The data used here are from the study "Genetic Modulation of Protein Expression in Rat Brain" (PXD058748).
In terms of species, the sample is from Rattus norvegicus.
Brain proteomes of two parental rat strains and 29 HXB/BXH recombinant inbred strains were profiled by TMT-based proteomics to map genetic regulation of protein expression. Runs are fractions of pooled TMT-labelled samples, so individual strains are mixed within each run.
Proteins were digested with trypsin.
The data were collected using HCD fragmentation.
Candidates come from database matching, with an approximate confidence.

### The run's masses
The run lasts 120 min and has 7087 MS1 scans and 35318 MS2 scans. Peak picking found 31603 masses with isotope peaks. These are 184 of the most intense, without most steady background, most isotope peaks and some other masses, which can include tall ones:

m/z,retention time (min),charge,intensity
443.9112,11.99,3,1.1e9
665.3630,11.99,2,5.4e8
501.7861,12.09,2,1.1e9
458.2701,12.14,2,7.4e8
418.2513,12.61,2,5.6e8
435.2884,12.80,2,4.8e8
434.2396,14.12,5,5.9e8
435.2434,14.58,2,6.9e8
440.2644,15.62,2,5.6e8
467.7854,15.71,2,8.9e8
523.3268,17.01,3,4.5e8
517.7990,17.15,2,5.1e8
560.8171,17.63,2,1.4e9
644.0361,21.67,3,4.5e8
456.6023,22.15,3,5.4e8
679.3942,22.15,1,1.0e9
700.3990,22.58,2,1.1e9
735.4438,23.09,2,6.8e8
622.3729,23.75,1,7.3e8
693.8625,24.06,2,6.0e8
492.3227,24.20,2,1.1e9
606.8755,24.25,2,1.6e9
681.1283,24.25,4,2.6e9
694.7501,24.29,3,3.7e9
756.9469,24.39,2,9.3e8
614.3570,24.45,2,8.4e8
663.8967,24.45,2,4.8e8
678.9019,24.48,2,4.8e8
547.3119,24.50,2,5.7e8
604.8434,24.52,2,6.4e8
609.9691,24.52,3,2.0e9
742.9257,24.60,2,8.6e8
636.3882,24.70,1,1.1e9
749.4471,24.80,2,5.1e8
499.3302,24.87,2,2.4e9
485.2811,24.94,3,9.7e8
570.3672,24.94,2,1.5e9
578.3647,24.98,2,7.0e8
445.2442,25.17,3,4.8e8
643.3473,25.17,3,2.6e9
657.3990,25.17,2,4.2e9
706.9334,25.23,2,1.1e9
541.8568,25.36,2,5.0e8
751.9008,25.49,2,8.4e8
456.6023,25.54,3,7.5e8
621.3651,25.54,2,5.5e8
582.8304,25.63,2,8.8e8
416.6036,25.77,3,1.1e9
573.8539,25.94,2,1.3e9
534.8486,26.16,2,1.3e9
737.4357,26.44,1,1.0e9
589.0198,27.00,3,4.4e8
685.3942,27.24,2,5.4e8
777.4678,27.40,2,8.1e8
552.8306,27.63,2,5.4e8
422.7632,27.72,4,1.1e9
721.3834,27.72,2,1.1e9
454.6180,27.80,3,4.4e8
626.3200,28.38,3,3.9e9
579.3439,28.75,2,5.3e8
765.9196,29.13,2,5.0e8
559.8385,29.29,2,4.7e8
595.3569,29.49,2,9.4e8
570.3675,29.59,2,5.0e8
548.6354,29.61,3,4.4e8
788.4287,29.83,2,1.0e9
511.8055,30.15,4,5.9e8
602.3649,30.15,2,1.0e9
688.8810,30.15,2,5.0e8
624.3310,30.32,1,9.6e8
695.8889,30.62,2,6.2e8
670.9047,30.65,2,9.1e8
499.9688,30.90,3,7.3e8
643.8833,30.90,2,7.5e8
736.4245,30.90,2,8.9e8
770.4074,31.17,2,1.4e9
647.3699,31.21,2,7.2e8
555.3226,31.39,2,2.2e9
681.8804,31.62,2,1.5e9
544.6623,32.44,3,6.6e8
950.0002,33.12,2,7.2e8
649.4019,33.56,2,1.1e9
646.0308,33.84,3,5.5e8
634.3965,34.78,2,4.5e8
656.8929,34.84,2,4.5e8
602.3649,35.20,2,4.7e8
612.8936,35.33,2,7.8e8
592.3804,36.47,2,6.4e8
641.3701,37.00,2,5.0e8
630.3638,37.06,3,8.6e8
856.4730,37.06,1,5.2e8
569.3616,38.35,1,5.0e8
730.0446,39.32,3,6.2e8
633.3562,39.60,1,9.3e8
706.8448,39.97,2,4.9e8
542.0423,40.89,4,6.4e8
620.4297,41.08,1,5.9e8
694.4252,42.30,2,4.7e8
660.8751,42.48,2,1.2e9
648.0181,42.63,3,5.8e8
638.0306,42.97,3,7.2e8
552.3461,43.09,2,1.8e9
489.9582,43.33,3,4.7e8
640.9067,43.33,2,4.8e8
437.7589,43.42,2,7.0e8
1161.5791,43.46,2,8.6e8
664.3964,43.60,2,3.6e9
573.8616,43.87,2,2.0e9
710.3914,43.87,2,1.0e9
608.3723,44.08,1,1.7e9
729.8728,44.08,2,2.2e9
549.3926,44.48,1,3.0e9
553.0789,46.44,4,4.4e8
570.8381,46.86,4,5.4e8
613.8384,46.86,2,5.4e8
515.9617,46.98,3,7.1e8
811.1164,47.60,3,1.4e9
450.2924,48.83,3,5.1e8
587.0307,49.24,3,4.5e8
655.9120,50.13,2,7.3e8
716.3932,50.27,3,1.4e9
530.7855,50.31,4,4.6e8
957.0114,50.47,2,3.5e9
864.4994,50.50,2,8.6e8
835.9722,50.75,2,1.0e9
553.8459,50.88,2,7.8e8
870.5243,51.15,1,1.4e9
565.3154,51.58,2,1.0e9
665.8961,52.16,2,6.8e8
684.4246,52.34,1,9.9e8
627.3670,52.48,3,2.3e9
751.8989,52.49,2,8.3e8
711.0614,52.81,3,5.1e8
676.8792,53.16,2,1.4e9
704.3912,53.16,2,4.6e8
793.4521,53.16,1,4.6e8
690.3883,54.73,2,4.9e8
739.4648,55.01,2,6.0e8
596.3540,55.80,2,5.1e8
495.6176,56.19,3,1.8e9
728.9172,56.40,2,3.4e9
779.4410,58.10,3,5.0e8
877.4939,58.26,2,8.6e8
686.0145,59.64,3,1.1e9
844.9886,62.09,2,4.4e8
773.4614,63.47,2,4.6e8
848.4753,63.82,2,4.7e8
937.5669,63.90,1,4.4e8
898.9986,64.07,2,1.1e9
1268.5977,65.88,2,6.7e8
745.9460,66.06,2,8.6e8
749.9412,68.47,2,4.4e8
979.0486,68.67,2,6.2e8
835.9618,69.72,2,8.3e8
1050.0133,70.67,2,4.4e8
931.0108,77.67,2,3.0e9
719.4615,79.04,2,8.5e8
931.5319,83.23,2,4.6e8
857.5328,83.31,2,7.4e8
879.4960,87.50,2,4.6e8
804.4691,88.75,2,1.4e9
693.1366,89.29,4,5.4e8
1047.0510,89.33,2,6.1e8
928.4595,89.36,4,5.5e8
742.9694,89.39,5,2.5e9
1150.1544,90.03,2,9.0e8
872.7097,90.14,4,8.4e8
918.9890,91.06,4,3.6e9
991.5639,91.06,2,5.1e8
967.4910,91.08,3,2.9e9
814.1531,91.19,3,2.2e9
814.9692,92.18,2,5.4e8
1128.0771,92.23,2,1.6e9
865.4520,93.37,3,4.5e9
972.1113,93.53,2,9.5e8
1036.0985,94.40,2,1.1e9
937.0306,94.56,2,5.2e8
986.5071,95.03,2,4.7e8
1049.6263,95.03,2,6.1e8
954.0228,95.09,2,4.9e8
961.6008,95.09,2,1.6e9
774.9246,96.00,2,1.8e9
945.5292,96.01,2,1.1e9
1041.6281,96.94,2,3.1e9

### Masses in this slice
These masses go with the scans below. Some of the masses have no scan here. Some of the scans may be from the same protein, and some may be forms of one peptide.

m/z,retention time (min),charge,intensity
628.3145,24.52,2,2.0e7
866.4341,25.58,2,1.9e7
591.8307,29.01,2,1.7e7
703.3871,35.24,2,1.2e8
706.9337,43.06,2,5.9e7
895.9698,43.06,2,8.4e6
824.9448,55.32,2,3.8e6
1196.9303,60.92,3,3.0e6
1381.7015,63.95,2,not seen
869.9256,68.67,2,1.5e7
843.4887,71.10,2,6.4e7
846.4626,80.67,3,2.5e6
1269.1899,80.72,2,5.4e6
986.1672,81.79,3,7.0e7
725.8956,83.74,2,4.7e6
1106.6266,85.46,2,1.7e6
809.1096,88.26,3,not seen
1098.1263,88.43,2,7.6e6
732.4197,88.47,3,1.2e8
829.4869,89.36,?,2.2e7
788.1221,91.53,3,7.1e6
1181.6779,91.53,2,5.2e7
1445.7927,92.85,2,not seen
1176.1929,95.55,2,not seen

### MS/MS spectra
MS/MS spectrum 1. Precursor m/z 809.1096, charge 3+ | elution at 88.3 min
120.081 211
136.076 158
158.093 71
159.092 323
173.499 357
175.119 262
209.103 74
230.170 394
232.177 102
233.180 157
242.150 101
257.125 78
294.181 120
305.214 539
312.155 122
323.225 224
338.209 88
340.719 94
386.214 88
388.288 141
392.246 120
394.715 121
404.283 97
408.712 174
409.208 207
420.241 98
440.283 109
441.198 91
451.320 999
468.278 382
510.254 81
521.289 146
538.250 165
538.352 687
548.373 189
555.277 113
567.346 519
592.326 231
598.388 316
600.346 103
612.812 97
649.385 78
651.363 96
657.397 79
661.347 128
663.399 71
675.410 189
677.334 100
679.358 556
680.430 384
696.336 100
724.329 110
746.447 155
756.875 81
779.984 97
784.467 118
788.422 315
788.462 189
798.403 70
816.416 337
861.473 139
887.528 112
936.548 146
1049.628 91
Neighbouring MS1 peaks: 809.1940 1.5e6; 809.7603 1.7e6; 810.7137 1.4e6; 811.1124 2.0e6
Peaks accounted for: 136.076: imm Y; 159.092: imm W; 305.214: cleaved tag; 338.209: y3^2; 440.283: a1; 451.320: y1; 468.278: b1; 538.352: y2; 567.346: b2; 657.397: y3-18; 675.410: y3; 680.430: b3; 746.447: y4; 861.473: y5; 936.548: b5; 1049.628: b6
Best hit: [+304.2071]-YVLQQLSNWQDAHSK[+304.2071] (prob. 0.99)
Source protein: Huntingtin-associated protein 1 (Hap1, P54256)

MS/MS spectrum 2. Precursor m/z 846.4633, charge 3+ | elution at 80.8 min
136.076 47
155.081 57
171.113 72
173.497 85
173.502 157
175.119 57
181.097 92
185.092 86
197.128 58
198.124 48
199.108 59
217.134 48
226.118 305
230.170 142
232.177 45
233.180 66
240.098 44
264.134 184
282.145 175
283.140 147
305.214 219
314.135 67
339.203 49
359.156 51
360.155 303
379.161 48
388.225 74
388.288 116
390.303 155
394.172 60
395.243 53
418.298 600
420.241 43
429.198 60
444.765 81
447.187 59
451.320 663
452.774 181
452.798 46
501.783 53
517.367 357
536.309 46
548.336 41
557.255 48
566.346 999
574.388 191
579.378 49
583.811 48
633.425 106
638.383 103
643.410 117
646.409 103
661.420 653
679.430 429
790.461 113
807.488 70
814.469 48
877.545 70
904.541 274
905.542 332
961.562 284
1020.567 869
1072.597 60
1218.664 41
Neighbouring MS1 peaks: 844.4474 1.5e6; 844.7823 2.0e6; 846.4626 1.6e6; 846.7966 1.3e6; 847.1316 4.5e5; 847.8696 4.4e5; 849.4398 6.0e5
Peaks accounted for: 155.081: GP internal; 171.113: PT-28 internal; 181.097: PT-18 internal; 185.092: SP internal; 198.124: PQ-28 internal; 199.108: PT internal; 226.118: PQ internal; 283.140: QGP internal; 305.214: cleaved tag; 314.135: DPT internal; 339.203: PQI internal; 359.156: TEQ internal; 360.155: PFD internal; 390.303: a1; 395.243: y4-18^2; 418.298: b1; 429.198: PTTE internal; 447.187: SPFD internal; 451.320: y1; 452.774: y5^2; 517.367: b2; 536.309: y7-18^2; 548.336: y2-18; 557.255: PTTEQ internal; 566.346: y2; 574.388: b3; 633.425: a4; 643.410: b4-18; 661.420: b4; 679.430: y3; 790.461: y4-17; 807.488: y4; 877.545: a6; 904.541: y5; 905.542: b6; 961.562: y6; 1020.567: b7; 1072.597: y7-17; 1218.664: b9
Best hit: [+304.2071]-IVGSPFDPTTEQGPQIDK[+304.2071] (prob. 0.99)
Source protein: Retinal dehydrogenase 2 (Aldh1a2, Q63639)

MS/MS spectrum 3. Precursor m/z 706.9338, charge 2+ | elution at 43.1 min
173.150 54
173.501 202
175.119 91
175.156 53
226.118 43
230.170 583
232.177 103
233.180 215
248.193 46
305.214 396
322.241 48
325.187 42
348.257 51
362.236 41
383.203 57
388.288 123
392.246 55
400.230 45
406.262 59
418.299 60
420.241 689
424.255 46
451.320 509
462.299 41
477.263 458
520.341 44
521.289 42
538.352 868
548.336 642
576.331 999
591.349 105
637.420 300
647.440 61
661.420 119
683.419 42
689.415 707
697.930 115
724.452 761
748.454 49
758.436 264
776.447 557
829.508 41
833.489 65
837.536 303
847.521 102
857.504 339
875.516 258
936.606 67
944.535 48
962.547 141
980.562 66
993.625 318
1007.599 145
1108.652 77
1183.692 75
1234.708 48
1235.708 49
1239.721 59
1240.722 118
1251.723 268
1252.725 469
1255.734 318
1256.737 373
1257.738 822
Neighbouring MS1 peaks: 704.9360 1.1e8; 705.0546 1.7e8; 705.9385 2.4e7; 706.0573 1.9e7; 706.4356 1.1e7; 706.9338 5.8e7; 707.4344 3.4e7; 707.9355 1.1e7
Peaks accounted for: 305.214: cleaved tag; 392.246: a1; 420.241: b1; 451.320: y1; 477.263: b2; 520.341: y2-18; 538.352: y2; 548.336: a3; 576.331: b3; 637.420: y3; 661.420: a4; 689.415: b4; 697.930: precursor-18^2; 724.452: y4; 748.454: a5; 758.436: b5-18; 776.447: b5; 837.536: y5; 847.521: a6; 857.504: b6-18; 875.516: b6; 936.606: y6; 944.535: b7-18; 962.547: b7; 993.625: y7
Best hit: [+304.2071]-DGVISVSK[+304.2071] (prob. 0.99)
Source protein: Nidogen-2 (Nid2, B5DFC9)

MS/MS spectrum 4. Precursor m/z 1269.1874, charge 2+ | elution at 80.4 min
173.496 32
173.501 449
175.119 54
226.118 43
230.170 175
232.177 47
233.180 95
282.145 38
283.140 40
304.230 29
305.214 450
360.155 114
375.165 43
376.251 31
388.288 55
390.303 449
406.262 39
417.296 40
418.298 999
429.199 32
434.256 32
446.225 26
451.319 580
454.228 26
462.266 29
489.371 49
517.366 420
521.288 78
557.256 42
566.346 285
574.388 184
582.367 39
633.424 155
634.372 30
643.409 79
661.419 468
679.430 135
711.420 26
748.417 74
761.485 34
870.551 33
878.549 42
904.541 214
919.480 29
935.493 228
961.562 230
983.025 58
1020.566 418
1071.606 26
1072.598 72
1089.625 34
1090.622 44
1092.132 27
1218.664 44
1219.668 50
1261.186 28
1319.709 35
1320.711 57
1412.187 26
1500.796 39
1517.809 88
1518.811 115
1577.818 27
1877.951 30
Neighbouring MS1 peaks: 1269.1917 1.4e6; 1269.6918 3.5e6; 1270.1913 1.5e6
The same neutral mass as scan 2, at another charge and at about the same time. Shared peaks include scan 2's b4, b7, b9, y1, y2, y3, y5 and y6.
Peaks accounted for: 226.118: PQ internal; 283.140: QGP internal; 305.214: cleaved tag; 360.155: PFD internal; 390.303: a1; 418.298: b1; 429.199: PTTE internal; 451.319: y1; 454.228: PQID internal; 489.371: a2; 517.366: b2; 557.256: PTTEQ internal; 566.346: y2; 574.388: b3; 633.424: a4; 643.409: b4-18; 661.419: b4; 679.430: y3; 904.541: y5; 961.562: y6; 1020.566: b7; 1071.606: y7-18; 1072.598: y7-17; 1089.625: y7; 1090.622: y7 isotope; 1218.664: b9; 1219.668: b9 isotope; 1319.709: b10; 1320.711: b10 isotope; 1500.796: y11-17; 1517.809: y11; 1518.811: y11 isotope
Best hit: [+304.2071]-IVGSPFDPTTEQGPQIDK[+304.2071] (prob. 0.99)
Source protein: Retinal dehydrogenase 2 (Aldh1a2, Q63639)

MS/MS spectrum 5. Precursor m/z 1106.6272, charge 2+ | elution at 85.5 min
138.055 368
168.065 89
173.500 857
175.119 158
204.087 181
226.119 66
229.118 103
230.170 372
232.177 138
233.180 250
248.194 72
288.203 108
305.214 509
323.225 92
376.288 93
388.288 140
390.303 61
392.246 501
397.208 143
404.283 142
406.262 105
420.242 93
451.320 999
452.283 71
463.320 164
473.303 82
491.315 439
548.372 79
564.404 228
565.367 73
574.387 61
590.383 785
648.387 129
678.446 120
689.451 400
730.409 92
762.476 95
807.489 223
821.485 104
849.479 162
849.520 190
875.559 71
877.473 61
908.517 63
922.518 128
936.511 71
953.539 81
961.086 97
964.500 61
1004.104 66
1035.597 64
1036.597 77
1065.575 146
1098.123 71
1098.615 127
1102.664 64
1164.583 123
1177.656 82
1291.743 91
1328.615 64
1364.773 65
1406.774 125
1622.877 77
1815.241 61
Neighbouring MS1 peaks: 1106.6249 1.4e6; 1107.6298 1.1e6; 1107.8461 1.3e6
Peaks accounted for: 229.118: LD internal; 305.214: cleaved tag; 392.246: b1; 451.320: y1; 463.320: a2; 473.303: b2-18; 491.315: b2; 564.404: y2; 590.383: b3; 678.446: y3; 689.451: b4; 807.489: y4; 821.485: a5; 849.479: b5; 908.517: a6; 922.518: y5; 936.511: b6; 1035.597: y6; 1036.597: y6 isotope; 1098.123: precursor-17^2; 1098.615: precursor-17^2 isotope; 1177.656: b8; 1622.877: y11
Best hit: [+304.2071]-SVVVC[+57.0215]SQLLDENLK[+304.2071] (prob. 0.99)
Source protein: Methionine synthase (Mtr, Q9Z2Q4)

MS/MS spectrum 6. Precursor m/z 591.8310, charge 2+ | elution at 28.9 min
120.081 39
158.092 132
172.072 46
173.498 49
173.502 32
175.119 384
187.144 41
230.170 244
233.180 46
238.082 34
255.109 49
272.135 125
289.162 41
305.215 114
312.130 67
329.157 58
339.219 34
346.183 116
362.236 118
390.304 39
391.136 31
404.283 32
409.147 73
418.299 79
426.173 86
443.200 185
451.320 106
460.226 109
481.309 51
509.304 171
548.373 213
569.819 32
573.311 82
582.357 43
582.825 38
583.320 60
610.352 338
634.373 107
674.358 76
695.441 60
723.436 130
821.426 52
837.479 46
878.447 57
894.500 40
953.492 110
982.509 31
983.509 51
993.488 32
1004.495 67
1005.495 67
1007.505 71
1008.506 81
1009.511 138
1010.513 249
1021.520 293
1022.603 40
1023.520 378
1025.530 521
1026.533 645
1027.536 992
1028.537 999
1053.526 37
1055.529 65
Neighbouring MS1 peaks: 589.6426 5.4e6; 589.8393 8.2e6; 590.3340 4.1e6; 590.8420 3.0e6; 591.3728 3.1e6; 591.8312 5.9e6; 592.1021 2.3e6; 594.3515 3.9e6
Peaks accounted for: 120.081: imm F; 158.092: y1-17; 175.119: y1; 272.135: y2-17; 289.162: y2; 305.215: cleaved tag; 329.157: y3-17; 346.183: y3; 362.236: b1; 443.200: y4-17; 460.226: y4; 481.309: a2; 509.304: b2; 573.311: y5; 582.357: a3; 582.825: precursor-18^2; 583.320: precursor-17^2; 610.352: b3; 674.358: y6; 695.441: a4; 723.436: b4; 821.426: y7; 837.479: b5; 894.500: b6
Best hit: [+304.2071]-GFTINGNR (prob. 0.99)
Source protein: NADH dehydrogenase [ubiquinone] 1 alpha subcomplex assembly factor 3 (Ndufaf3, O08776)

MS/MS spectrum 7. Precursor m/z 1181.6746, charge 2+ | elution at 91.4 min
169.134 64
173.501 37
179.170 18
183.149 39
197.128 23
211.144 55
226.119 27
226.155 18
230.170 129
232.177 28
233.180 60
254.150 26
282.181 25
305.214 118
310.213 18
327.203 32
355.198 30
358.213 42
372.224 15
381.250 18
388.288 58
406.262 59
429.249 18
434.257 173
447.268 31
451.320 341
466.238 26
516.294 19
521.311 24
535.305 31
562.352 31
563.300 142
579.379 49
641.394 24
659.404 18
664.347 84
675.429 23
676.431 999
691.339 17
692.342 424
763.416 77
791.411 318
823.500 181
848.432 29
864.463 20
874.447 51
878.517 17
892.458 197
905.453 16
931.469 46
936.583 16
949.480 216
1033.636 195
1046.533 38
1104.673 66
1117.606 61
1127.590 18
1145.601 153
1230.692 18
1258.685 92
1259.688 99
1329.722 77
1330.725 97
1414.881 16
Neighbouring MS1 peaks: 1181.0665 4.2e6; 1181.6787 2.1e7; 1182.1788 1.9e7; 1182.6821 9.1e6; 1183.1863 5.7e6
Peaks accounted for: 169.134: PV-28 internal; 183.149: PL-28 internal; 197.128: PV internal; 211.144: PL internal; 226.119: PQ internal; 254.150: GPV internal; 282.181: IAP internal; 305.214: cleaved tag; 310.213: PVI internal; 355.198: VTGP internal; 358.213: PLF internal; 381.250: PVIA internal; 406.262: a1; 429.249: APLF internal; 434.257: b1; 451.320: y1; 535.305: a2; 562.352: y2-17; 563.300: b2; 579.379: y2; 659.404: y3-17; 664.347: a3; 676.431: y3; 692.342: b3; 763.416: a4; 791.411: b4; 823.500: y4; 864.463: a5; 874.447: b5-18; 892.458: b5; 931.469: b6-18; 936.583: y5; 949.480: b6; 1033.636: y6; 1046.533: b7; 1104.673: y7; 1117.606: a8; 1127.590: b8-18; 1145.601: b8; 1230.692: a9; 1258.685: b9; 1259.688: b9 isotope; 1329.722: b10; 1330.725: b10 isotope
Best hit: [+304.2071]-EEEVTGPVIAPLFPQK[+304.2071] (prob. 0.99)
Source protein: U5 small nuclear ribonucleoprotein 200 kDa helicase (Snrnp200, F1LNJ2)

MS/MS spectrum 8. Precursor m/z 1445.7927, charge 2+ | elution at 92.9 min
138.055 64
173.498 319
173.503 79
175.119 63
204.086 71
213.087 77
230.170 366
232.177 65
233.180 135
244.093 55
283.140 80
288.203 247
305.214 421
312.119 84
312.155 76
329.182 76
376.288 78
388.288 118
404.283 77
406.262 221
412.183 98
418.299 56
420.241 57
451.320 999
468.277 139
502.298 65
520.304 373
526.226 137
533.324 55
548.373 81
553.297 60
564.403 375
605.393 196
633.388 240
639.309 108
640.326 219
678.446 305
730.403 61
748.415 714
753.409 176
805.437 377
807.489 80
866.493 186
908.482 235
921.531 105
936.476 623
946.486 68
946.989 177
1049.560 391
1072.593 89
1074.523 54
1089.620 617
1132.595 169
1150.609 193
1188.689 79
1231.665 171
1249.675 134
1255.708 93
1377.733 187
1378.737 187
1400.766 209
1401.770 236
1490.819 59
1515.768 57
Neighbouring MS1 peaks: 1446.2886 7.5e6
Peaks accounted for: 213.087: PD internal; 244.093: NE internal; 283.140: PAN internal; 305.214: cleaved tag; 312.155: PDV internal; 329.182: TVQ internal; 406.262: b1; 412.183: PANE internal; 451.320: y1; 502.298: b2-18; 520.304: b2; 526.226: PANEN internal; 564.403: y2; 605.393: a3; 633.388: b3; 639.309: PANENI internal; 678.446: y3; 730.403: b4-18; 748.415: b4; 805.437: b5; 807.489: y4; 908.482: a6; 921.531: y5; 936.476: b6; 1049.560: b7; 1072.593: y7-17; 1089.620: y7; 1132.595: b8-18; 1150.609: b8; 1188.689: y8; 1231.665: b9-18; 1249.675: b9; 1377.733: b10; 1378.737: b10 isotope; 1400.766: y10; 1401.770: y10 isotope; 1490.819: b11
Best hit: [+304.2071]-TNLDGMITVQLPDVPANENIK[+304.2071] (prob. 0.99)
Source protein: protein-tyrosine-phosphatase (Ptprd, A0ABK0LD14)

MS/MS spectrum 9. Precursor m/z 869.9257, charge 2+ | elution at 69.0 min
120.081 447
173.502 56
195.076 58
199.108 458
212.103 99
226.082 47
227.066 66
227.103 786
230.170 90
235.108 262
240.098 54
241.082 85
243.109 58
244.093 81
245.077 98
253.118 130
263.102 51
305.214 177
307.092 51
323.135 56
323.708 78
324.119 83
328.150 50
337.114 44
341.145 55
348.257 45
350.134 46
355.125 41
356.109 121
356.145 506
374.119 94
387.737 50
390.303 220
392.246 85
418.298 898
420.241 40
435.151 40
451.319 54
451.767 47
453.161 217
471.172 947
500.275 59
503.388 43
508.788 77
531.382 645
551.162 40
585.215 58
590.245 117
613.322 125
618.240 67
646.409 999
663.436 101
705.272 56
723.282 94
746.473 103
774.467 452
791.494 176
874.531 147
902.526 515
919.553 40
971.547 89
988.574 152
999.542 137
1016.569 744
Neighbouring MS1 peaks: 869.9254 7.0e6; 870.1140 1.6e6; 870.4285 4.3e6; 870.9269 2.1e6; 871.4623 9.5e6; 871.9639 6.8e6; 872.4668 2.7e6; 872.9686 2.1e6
Peaks accounted for: 120.081: imm F; 199.108: PE-28 internal; 212.103: NP internal; 227.066: ED-18 internal; 227.103: PE internal; 235.108: y2-18; 243.109: QN internal; 244.093: DQ internal; 245.077: ED internal; 253.118: y2; 263.102: DF internal; 305.214: cleaved tag; 323.135: NPE-18 internal; 341.145: NPE internal; 350.134: y3-18; 356.109: EED-18 internal; 356.145: PEE internal; 374.119: EED internal; 390.303: a1; 418.298: b1; 471.172: PEED internal; 503.388: a2; 531.382: b2; 618.240: PEEDF internal; 646.409: b3; 705.272: y6-18; 723.282: y6; 746.473: a4; 774.467: b4; 874.531: a5; 902.526: b5; 988.574: a6; 999.542: b6-17; 1016.569: b6
Best hit: [+304.2071]-LLDQQNPEEDFS (prob. 0.99)
Source protein: Adapter molecule crk (Crk, Q63768)

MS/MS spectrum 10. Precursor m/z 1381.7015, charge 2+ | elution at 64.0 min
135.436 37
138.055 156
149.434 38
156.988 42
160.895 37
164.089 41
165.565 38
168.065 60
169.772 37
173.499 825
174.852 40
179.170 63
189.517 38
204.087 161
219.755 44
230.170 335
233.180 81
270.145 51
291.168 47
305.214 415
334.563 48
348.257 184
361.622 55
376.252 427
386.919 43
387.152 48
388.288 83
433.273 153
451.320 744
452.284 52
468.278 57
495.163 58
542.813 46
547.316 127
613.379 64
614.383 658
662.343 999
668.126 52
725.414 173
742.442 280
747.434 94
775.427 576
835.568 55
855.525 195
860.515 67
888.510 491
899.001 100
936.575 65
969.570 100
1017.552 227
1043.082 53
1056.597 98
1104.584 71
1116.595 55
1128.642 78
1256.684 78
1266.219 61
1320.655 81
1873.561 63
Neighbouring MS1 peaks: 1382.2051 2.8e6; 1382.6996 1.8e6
Peaks accounted for: 305.214: cleaved tag; 348.257: a1; 376.252: b1; 387.152: GEEA internal; 433.273: b2; 451.320: y1; 547.316: b3; 614.383: y2; 662.343: b4; 725.414: y3-17; 742.442: y3; 747.434: a5; 775.427: b5; 855.525: y4; 860.515: a6; 888.510: b6; 969.570: y5; 1017.552: b7; 1056.597: y6; 1104.584: b8; 1256.684: y8; 1320.655: b10
Best hit: [+304.2071]-AGNDLIESSEGEEASNLQYK[+304.2071] (prob. 0.99)
Source protein: Dystonin (Dst, A0A8I5ZQD4)

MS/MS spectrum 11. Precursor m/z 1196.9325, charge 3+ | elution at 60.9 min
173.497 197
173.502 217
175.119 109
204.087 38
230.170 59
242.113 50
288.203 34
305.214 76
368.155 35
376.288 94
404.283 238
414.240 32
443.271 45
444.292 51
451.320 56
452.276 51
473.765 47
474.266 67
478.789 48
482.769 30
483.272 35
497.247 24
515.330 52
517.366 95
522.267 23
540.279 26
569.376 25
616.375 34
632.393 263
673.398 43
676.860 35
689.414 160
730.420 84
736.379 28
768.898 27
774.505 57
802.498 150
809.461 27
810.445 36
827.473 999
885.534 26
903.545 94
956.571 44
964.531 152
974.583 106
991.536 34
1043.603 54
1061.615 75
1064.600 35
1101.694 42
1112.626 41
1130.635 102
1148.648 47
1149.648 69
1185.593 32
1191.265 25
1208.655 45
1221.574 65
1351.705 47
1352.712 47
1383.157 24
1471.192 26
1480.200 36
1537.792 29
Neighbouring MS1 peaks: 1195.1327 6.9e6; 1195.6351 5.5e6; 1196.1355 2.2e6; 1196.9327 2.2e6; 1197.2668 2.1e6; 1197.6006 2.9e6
Peaks accounted for: 175.119: y1; 242.113: SPG internal; 288.203: y2; 305.214: cleaved tag; 376.288: a1; 404.283: b1; 414.240: y9^2; 444.292: y4; 473.765: y10-18^2; 482.769: y10^2; 483.272: y10^2 isotope; 515.330: y5; 517.366: b2; 616.375: y6; 632.393: b3; 673.398: y7; 689.414: b4; 730.420: y8; 768.898: y18^2; 774.505: a5; 802.498: b5; 809.461: y9-18; 810.445: y9-17; 827.473: y9; 885.534: b6-18; 903.545: b6; 956.571: b7-18; 964.531: y10; 974.583: b7; 1043.603: b8-18; 1061.615: b8; 1130.635: b9-18; 1148.648: b9; 1191.265: precursor-17^3; 1351.705: y15; 1352.712: y15 isotope
Best hit: [+304.2071]-VLDGLTASSPGSGSSSGSNSGGAGSGSVHPGGTAGVLR (prob. 0.99)
Source protein: Syntaxin binding protein 5L (Stxbp5l, A0ABK0LEH5)

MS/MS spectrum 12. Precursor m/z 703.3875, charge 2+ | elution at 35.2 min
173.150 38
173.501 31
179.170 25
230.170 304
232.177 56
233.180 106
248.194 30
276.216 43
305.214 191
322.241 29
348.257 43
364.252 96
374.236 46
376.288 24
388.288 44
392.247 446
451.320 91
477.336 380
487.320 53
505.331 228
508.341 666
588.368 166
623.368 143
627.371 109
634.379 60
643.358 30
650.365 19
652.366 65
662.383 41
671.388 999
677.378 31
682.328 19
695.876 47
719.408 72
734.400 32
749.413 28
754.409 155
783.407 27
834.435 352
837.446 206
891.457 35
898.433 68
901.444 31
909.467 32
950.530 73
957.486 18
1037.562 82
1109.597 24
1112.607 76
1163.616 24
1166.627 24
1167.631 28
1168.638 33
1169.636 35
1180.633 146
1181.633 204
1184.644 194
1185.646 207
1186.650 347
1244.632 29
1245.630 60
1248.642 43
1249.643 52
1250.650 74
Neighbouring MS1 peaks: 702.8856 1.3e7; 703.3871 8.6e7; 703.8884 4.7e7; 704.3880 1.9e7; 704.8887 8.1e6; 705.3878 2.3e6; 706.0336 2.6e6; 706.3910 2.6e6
Peaks accounted for: 305.214: cleaved tag; 364.252: a1; 392.247: b1; 451.320: y1; 477.336: a2; 487.320: b2-18; 505.331: b2; 508.341: y2; 588.368: b3-64; 623.368: y3; 652.366: b3; 671.388: precursor-64^2; 719.408: b4-64; 754.409: y4; 783.407: b4; 834.435: b5-64; 837.446: y5-64; 891.457: b6-64; 898.433: b5; 901.444: y5; 950.530: y6-64
Best hit: [+304.2071]-SIM[+15.9949]MDGK[+304.2071] (prob. 0.99)
Source protein: Glucose-6-phosphate isomerase (Gpi, Q6P6V0)

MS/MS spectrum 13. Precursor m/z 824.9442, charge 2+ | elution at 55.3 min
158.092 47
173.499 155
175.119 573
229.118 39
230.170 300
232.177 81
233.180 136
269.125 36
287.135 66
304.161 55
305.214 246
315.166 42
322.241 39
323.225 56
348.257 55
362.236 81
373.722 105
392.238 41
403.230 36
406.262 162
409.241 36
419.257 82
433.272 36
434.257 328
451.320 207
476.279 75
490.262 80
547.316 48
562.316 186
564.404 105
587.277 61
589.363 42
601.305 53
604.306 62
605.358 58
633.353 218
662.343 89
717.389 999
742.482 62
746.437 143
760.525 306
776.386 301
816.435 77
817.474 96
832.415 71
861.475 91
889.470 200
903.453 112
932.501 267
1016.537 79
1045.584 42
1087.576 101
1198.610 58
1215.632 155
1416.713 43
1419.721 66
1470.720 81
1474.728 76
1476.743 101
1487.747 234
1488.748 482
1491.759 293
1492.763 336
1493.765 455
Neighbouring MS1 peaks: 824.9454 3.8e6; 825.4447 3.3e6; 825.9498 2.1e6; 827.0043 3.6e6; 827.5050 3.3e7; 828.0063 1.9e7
Peaks accounted for: 158.092: y1-17; 175.119: y1; 229.118: DL internal; 287.135: y2-17; 304.161: y2; 305.214: cleaved tag; 315.166: LNS internal; 403.230: y3; 406.262: a1; 434.257: b1; 490.262: y4; 562.316: b2; 587.277: y5-17; 604.306: y5; 605.358: a3; 633.353: b3; 717.389: y6; 746.437: b4; 816.435: precursor-17^2; 817.474: b5; 832.415: y7; 903.453: y8; 932.501: b6; 1016.537: y9; 1045.584: b7; 1087.576: y10; 1198.610: y11-17; 1215.632: y11
Best hit: [+304.2071]-EQALADLNSVER (prob. 0.99)
Source protein: Transforming, acidic coiled-coil containing protein 1 (Tacc1, A0ABK0LGK2)
Further peaks fit a co-eluting peptide: [+304.2071]-GGQDNIPVLK[+304.2071], 2+, precursor 825.00. Ions: 419.257: b2; 451.320: y1; 547.316: b3; 564.404: y2; 662.343: b4; 760.525: y4; 776.386: b5; 889.470: b6

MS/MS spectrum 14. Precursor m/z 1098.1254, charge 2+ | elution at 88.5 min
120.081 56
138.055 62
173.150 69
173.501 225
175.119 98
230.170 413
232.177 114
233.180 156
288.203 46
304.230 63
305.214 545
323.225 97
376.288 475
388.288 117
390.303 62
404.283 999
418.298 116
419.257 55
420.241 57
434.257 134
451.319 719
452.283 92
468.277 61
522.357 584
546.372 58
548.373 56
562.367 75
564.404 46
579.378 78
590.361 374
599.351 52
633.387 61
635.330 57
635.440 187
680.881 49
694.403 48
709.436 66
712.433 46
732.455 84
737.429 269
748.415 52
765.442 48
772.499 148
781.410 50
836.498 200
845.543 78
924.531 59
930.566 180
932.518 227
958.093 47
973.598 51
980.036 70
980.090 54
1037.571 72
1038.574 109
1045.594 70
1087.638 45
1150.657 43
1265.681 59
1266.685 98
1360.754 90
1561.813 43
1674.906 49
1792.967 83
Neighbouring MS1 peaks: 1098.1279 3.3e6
Peaks accounted for: 120.081: imm F; 305.214: cleaved tag; 376.288: a1; 404.283: b1; 451.319: y1; 522.357: y2; 562.367: a2; 590.361: b2; 635.440: y3; 709.436: a3; 737.429: b3; 772.499: y4; 836.498: b4; 930.566: y6; 1037.571: b6; 1045.594: y7; 1150.657: b7; 1265.681: b8
Best hit: [+304.2071]-VWFVSNIDGTHIAK[+304.2071] (prob. 0.99)
Source protein: Glucose-6-phosphate isomerase (Gpi, Q6P6V0)

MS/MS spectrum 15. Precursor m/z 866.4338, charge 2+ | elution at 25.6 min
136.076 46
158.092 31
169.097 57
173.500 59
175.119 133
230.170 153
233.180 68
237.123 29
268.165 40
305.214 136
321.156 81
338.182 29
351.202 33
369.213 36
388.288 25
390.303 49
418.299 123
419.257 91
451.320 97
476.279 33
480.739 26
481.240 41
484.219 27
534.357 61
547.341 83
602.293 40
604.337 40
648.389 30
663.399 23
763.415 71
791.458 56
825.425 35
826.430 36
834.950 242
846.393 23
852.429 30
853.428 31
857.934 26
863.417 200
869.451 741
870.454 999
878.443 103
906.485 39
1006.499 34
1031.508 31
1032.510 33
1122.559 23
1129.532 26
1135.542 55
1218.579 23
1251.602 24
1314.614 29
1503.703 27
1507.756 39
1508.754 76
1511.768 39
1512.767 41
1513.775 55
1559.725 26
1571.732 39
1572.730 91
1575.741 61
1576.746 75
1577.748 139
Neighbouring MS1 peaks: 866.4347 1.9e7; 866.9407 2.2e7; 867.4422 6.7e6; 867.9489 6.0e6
Peaks accounted for: 136.076: imm Y; 158.092: y1-17; 175.119: y1; 268.165: PAV internal; 305.214: cleaved tag; 321.156: y2-17; 338.182: y2; 369.213: PAVT internal; 419.257: b1; 476.279: b2; 484.219: y3-17; 602.293: y4; 604.337: b3; 846.393: b6-17; 852.429: y7-17; 853.428: y7-17 isotope; 863.417: b6; 869.451: y7; 1031.508: b8; 1032.510: b8 isotope
Best hit: [+304.2071]-NGQGSDPAVTYYR (prob. 0.99)
Source protein: Cytochrome b5 type B (Cyb5b, P04166)

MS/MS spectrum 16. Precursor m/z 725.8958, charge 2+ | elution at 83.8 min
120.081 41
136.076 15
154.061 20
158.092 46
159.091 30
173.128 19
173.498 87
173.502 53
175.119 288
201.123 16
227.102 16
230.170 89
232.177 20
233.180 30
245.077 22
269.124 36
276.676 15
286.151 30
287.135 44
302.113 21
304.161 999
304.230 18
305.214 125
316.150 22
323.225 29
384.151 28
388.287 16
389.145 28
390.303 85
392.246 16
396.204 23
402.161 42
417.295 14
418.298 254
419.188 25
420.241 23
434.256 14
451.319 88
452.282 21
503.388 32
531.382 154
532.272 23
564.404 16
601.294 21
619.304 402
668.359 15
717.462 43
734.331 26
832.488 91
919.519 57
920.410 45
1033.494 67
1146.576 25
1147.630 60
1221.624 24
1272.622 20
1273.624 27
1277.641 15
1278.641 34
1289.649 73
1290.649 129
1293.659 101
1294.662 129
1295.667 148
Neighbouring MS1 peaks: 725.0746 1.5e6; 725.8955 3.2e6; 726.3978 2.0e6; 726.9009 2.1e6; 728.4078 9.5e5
Peaks accounted for: 158.092: y1-17; 159.091: imm W; 173.128: SL-28 internal; 175.119: y1; 201.123: SL internal; 245.077: DE internal; 286.151: y2-18; 287.135: y2-17; 302.113: WD internal; 304.161: y2; 305.214: cleaved tag; 316.150: DSL internal; 389.145: WDS internal; 390.303: a1; 402.161: y3-17; 418.298: b1; 419.188: y3; 503.388: a2; 531.382: b2; 532.272: y4; 601.294: y5-18; 619.304: y5; 717.462: b3; 734.331: y6; 832.488: b4; 919.519: b5; 920.410: y7; 1033.494: y8; 1147.630: b7
Best hit: [+304.2071]-LIWDSLDER (prob. 0.99)
Source protein: Dystonin (Dst, A0A8I5ZQD4)

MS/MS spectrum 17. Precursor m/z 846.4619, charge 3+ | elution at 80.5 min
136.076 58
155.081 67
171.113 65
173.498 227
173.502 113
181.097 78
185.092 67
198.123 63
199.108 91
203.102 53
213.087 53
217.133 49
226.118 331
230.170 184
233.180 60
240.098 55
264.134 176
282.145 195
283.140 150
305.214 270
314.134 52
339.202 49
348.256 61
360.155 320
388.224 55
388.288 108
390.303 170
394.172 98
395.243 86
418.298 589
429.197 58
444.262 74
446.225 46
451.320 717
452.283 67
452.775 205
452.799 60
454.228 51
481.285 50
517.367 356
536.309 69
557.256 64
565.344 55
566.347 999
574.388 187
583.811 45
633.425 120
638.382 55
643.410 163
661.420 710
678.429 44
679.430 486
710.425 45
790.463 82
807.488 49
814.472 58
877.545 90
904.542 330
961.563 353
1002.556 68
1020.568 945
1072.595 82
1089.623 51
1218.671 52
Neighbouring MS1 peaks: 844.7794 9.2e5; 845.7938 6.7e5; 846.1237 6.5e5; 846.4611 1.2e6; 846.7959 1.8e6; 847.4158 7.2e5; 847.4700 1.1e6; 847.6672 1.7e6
Same neutral mass as scan 4, in a different charge state and at about the same time. Shared peaks include scan 4's b7, b9, y1, y2, y3, y5, y6 and y7.
Peaks accounted for: 155.081: GP internal; 171.113: PT-28 internal; 181.097: PT-18 internal; 185.092: SP internal; 198.123: PQ-28 internal; 199.108: PT internal; 203.102: TT internal; 213.087: DP internal; 226.118: PQ internal; 283.140: QGP internal; 305.214: cleaved tag; 314.134: DPT internal; 339.202: PQI internal; 360.155: PFD internal; 390.303: a1; 395.243: y4-18^2; 418.298: b1; 429.197: PTTE internal; 444.262: y5-17^2; 451.320: y1; 452.775: y5^2; 454.228: PQID internal; 481.285: y6^2; 517.367: b2; 536.309: y7-18^2; 557.256: PTTEQ internal; 566.347: y2; 574.388: b3; 633.425: a4; 643.410: b4-18; 661.420: b4; 679.430: y3; 790.463: y4-17; 807.488: y4; 904.542: y5; 961.563: y6; 1002.556: b7-18; 1020.568: b7; 1072.595: y7-17; 1089.623: y7; 1218.671: b9
Best hit: [+304.2071]-IVGSPFDPTTEQGPQIDK[+304.2071] (prob. 0.99)
Source protein: Retinal dehydrogenase 2 (Aldh1a2, Q63639)

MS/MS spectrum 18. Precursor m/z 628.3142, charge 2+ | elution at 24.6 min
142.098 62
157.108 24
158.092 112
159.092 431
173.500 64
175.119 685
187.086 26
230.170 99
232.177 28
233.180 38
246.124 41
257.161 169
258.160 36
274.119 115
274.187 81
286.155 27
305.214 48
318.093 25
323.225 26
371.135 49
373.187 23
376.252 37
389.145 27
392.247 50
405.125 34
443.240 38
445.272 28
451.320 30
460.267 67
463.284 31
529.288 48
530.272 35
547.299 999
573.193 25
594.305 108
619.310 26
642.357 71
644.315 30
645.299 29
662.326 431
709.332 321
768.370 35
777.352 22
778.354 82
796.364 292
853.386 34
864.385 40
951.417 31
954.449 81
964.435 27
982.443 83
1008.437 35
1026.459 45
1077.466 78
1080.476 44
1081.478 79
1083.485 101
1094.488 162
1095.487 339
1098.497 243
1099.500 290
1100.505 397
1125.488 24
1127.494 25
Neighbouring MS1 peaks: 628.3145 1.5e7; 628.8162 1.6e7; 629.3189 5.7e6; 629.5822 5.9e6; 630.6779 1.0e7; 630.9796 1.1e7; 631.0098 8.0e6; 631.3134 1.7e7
Peaks accounted for: 157.108: y1-18; 158.092: y1-17; 159.092: imm W; 175.119: y1; 246.124: SW-28 internal; 257.161: y2-17; 258.160: WV-28 internal; 274.119: SW internal; 274.187: y2; 286.155: WV internal; 305.214: cleaved tag; 318.093: SDD internal; 371.135: DSW-18 internal; 373.187: SWV internal; 389.145: DSW internal; 392.247: b1; 405.125: SDDS internal; 443.240: y3-17; 460.267: y3; 529.288: y4-18; 530.272: y4-17; 547.299: y4; 594.305: b3; 619.310: precursor-18^2; 644.315: y5-18; 645.299: y5-17; 662.326: y5; 709.332: b4; 768.370: a5; 777.352: y6; 778.354: b5-18; 796.364: b5; 864.385: y7; 954.449: a6; 964.435: b6-18; 982.443: b6
Best hit: [+304.2071]-SSDDSWVR (prob. 0.99)
Source protein: Rab11 family-interacting protein 5 (Rab11fip5, A0A0G2K1W1)

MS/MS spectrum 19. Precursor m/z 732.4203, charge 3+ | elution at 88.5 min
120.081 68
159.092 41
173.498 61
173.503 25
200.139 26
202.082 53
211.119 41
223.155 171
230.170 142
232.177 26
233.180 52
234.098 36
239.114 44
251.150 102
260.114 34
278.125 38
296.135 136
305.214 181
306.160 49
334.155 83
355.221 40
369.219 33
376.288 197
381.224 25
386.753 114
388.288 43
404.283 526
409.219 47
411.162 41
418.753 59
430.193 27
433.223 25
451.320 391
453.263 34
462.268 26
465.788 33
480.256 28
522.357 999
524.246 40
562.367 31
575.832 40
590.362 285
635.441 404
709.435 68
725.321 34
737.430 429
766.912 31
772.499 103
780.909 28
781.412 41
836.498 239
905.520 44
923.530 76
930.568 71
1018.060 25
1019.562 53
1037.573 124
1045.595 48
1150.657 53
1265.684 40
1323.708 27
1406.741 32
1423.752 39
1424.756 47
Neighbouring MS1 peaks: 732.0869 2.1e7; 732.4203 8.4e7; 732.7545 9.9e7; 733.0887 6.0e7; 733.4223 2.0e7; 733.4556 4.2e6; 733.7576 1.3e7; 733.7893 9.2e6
Same neutral mass as scan 14, at another charge and at about the same time. Recurring here: scan 14's b7, b8, y1, y2, y3, y4, y6 and y7.
Peaks accounted for: 120.081: imm F; 159.092: imm W; 202.082: SN internal; 211.119: TH-28 internal; 223.155: HI-28 internal; 239.114: TH internal; 251.150: HI internal; 278.125: GTH-18 internal; 296.135: GTH internal; 305.214: cleaved tag; 306.160: WF-28 internal; 334.155: WF internal; 376.288: a1; 386.753: y4^2; 404.283: b1; 409.219: GTHI internal; 411.162: DGTH internal; 430.193: SNID internal; 433.223: WFV internal; 451.320: y1; 465.788: y6^2; 522.357: y2; 562.367: a2; 590.362: b2; 635.441: y3; 709.435: a3; 737.430: b3; 772.499: y4; 780.909: b11^2; 781.412: b11^2 isotope; 836.498: b4; 905.520: b5-18; 923.530: b5; 930.568: y6; 1019.562: b6-18; 1037.573: b6; 1045.595: y7; 1150.657: b7; 1265.684: b8; 1423.752: b10; 1424.756: b10 isotope
Best hit: [+304.2071]-VWFVSNIDGTHIAK[+304.2071] (prob. 0.99)
Source protein: Glucose-6-phosphate isomerase (Gpi, Q6P6V0)

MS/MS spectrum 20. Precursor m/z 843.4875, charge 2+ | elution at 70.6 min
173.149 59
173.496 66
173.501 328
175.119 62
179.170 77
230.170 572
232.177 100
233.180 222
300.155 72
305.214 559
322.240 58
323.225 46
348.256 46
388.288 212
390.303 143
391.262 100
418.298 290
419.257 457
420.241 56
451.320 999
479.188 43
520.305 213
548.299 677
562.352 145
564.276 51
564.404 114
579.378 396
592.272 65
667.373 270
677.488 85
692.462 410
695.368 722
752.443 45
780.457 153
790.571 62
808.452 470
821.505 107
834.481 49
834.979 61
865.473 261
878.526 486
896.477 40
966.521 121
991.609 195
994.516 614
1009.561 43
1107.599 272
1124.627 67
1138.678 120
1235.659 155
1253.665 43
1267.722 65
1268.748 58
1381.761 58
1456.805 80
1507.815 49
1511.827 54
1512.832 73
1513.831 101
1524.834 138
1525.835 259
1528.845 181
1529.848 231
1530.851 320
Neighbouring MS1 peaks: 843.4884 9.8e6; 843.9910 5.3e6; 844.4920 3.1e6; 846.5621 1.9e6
Peaks accounted for: 300.155: LGE internal; 305.214: cleaved tag; 391.262: a1; 419.257: b1; 451.320: y1; 520.305: a2; 548.299: b2; 562.352: y2-17; 579.378: y2; 667.373: a3; 692.462: y3; 695.368: b3; 780.457: a4; 808.452: b4; 821.505: y4; 834.481: precursor-18^2; 834.979: precursor-17^2; 865.473: b5; 878.526: y5; 966.521: a6; 991.609: y6; 994.516: b6; 1107.599: b7; 1138.678: y7; 1235.659: b8; 1267.722: y8
Best hit: [+304.2071]-NEFLGELQK[+304.2071] (prob. 0.99)
Source protein: Septin-11 (Septin11, B3GNI6)

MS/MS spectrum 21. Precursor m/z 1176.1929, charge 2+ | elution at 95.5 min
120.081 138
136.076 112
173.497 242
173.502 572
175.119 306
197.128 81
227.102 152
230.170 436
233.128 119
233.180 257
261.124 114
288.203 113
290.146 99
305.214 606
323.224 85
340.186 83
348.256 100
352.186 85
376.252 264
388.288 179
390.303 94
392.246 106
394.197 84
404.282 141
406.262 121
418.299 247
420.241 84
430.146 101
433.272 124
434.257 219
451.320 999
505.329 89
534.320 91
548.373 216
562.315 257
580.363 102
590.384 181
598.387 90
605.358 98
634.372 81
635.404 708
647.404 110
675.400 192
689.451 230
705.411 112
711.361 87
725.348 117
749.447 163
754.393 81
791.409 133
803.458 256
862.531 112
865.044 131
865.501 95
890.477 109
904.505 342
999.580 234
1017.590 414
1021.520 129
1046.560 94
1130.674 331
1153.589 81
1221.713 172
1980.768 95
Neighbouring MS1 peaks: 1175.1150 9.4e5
Peaks accounted for: 136.076: imm Y; 305.214: cleaved tag; 406.262: a1; 434.257: b1; 451.320: y1; 534.320: a2; 562.315: b2; 635.404: y3; 647.404: a3; 675.400: b3; 749.447: y4; 803.458: b4; 862.531: y5; 904.505: b5; 999.580: b6-18; 1017.590: b6; 1130.674: b7; 1221.713: y8
Best hit: [+304.2071]-EQLQTLIPYVLNPSK[+304.2071] (prob. 0.99)
Source protein: Atlastin-3 (Atl3, Q0ZHH6)

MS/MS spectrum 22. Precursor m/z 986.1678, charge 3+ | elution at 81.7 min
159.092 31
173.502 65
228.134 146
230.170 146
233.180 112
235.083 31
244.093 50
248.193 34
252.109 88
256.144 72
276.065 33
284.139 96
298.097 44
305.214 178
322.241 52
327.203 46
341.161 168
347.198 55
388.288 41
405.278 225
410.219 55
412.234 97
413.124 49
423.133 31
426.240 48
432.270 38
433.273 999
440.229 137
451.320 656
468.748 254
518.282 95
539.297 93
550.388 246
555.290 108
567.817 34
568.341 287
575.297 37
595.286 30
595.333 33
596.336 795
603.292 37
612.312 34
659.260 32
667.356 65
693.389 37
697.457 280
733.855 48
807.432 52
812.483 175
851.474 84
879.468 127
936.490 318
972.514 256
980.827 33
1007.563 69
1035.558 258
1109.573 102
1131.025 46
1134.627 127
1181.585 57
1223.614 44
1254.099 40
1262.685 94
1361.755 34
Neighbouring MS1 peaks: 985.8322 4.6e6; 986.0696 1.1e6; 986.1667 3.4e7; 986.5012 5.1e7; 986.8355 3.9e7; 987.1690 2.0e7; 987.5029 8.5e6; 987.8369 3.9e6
Peaks accounted for: 159.092: imm W; 228.134: VQ internal; 244.093: EN internal; 252.109: NH internal; 256.144: PW-28 internal; 276.065: C[+57.0215]D internal; 284.139: PW internal; 298.097: HC[+57.0215] internal; 305.214: cleaved tag; 327.203: VVQ internal; 341.161: PWG internal; 405.278: a1; 413.124: HC[+57.0215]D internal; 423.133: C[+57.0215]DF internal; 433.273: b1; 440.229: PWGV internal; 451.320: y1; 539.297: PWGVV internal; 550.388: y2; 555.290: y6^2; 568.341: a2; 596.336: b2; 612.312: y7^2; 667.356: PWGVVQ internal; 693.389: b3; 697.457: y3; 733.855: y9^2; 812.483: y4; 851.474: a4; 879.468: b4; 936.490: b5; 972.514: y5; 1007.563: a6; 1035.558: b6; 1109.573: y6; 1134.627: b7; 1223.614: y7; 1254.099: y18-17^2; 1262.685: b8; 1361.755: b9
Best hit: [+304.2071]-QYPWGVVQVENENHC[+57.0215]DFVK[+304.2071] (prob. 0.99)
Source protein: Septin-11 (Septin11, B3GNI6) (or a close relative)

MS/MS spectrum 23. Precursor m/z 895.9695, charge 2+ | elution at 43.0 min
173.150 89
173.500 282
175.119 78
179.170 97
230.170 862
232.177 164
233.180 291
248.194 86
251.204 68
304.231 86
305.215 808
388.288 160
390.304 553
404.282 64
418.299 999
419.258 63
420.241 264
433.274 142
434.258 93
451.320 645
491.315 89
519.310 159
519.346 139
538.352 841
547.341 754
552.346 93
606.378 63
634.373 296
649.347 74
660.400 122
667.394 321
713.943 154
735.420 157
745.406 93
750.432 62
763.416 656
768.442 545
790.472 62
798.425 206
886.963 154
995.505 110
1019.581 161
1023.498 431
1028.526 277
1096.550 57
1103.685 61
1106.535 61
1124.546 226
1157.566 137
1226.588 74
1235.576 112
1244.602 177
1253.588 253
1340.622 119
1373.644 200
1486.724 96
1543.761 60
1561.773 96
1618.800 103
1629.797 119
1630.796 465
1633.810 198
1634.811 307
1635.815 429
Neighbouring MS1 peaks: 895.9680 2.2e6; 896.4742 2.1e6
Peaks accounted for: 305.215: cleaved tag; 390.304: a1; 418.299: b1; 451.320: y1; 519.346: a2; 538.352: y2; 547.341: b2; 606.378: a3; 634.373: b3; 667.394: y3; 735.420: a4; 745.406: b4-18; 750.432: y4-18; 763.416: b4; 768.442: y4; 886.963: precursor-18^2; 995.505: a6; 1023.498: b6; 1028.526: y6; 1096.550: a7; 1106.535: b7-18; 1124.546: b7; 1157.566: y7; 1226.588: y8-18; 1235.576: b8-18; 1244.602: y8; 1253.588: b8; 1340.622: b9; 1373.644: y9
Best hit: [+304.2071]-LESEMETESK[+304.2071] (prob. 0.99)
Source protein: La-related protein 7 (Larp7, Q5XI01)

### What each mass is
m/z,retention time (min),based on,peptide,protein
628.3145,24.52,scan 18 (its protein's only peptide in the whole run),[+304.2071]-SSDDSWVR,Rab11fip5 (rests on one peptide)
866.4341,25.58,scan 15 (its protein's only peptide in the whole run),[+304.2071]-NGQGSDPAVTYYR,Cyb5b (rests on one peptide)
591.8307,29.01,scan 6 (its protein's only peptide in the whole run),[+304.2071]-GFTINGNR,Ndufaf3 (rests on one peptide)
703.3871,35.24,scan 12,[+304.2071]-SIM[+15.9949]MDGK[+304.2071],Gpi
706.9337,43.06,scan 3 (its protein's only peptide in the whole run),[+304.2071]-DGVISVSK[+304.2071],Nid2 (rests on one peptide)
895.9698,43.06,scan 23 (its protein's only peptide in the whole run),[+304.2071]-LESEMETESK[+304.2071],Larp7 (rests on one peptide)
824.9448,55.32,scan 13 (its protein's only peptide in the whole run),[+304.2071]-EQALADLNSVER,Tacc1 (rests on one peptide)
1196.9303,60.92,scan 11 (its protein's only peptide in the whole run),[+304.2071]-VLDGLTASSPGSGSSSGSNSGGAGSGSVHPGGTAGVLR,Stxbp5l (rests on one peptide)
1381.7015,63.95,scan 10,[+304.2071]-AGNDLIESSEGEEASNLQYK[+304.2071],Dst
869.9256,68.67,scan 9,[+304.2071]-LLDQQNPEEDFS,Crk
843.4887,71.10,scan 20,[+304.2071]-NEFLGELQK[+304.2071],Septin11
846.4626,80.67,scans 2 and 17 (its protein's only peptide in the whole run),[+304.2071]-IVGSPFDPTTEQGPQIDK[+304.2071],Aldh1a2 (rests on one peptide)
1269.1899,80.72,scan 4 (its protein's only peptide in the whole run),[+304.2071]-IVGSPFDPTTEQGPQIDK[+304.2071],Aldh1a2 (rests on one peptide)
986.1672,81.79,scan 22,[+304.2071]-QYPWGVVQVENENHC[+57.0215]DFVK[+304.2071],Septin11 (or a close relative)
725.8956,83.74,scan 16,[+304.2071]-LIWDSLDER,Dst
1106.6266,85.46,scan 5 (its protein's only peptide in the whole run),[+304.2071]-SVVVC[+57.0215]SQLLDENLK[+304.2071],Mtr (rests on one peptide)
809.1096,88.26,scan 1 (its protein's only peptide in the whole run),[+304.2071]-YVLQQLSNWQDAHSK[+304.2071],Hap1 (rests on one peptide)
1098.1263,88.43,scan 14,[+304.2071]-VWFVSNIDGTHIAK[+304.2071],Gpi
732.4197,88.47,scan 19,[+304.2071]-VWFVSNIDGTHIAK[+304.2071],Gpi
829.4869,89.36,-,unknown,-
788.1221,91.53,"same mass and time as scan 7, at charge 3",[+304.2071]-EEEVTGPVIAPLFPQK[+304.2071],Snrnp200
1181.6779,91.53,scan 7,[+304.2071]-EEEVTGPVIAPLFPQK[+304.2071],Snrnp200
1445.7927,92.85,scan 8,[+304.2071]-TNLDGMITVQLPDVPANENIK[+304.2071],Ptprd
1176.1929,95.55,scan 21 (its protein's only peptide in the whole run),[+304.2071]-EQLQTLIPYVLNPSK[+304.2071],Atl3 (rests on one peptide)

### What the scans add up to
- Scans 10 and 16: 2 peptides of Dystonin (Dst, A0A8I5ZQD4). These scans cover residues 6449-6457 and 6533-6552 of its 7701 residues.
- Scans 12, 14 and 19: 2 peptides of Glucose-6-phosphate isomerase (Gpi, Q6P6V0). These scans cover residues 110-116 and 181-194 of its 558 residues.
- Scans 20 and 22: 2 peptides of Septin-11 (Septin11, B3GNI6). These scans cover residues 254-272 and 328-336 of its 431 residues. 1 of the peptides could also come from a close relative.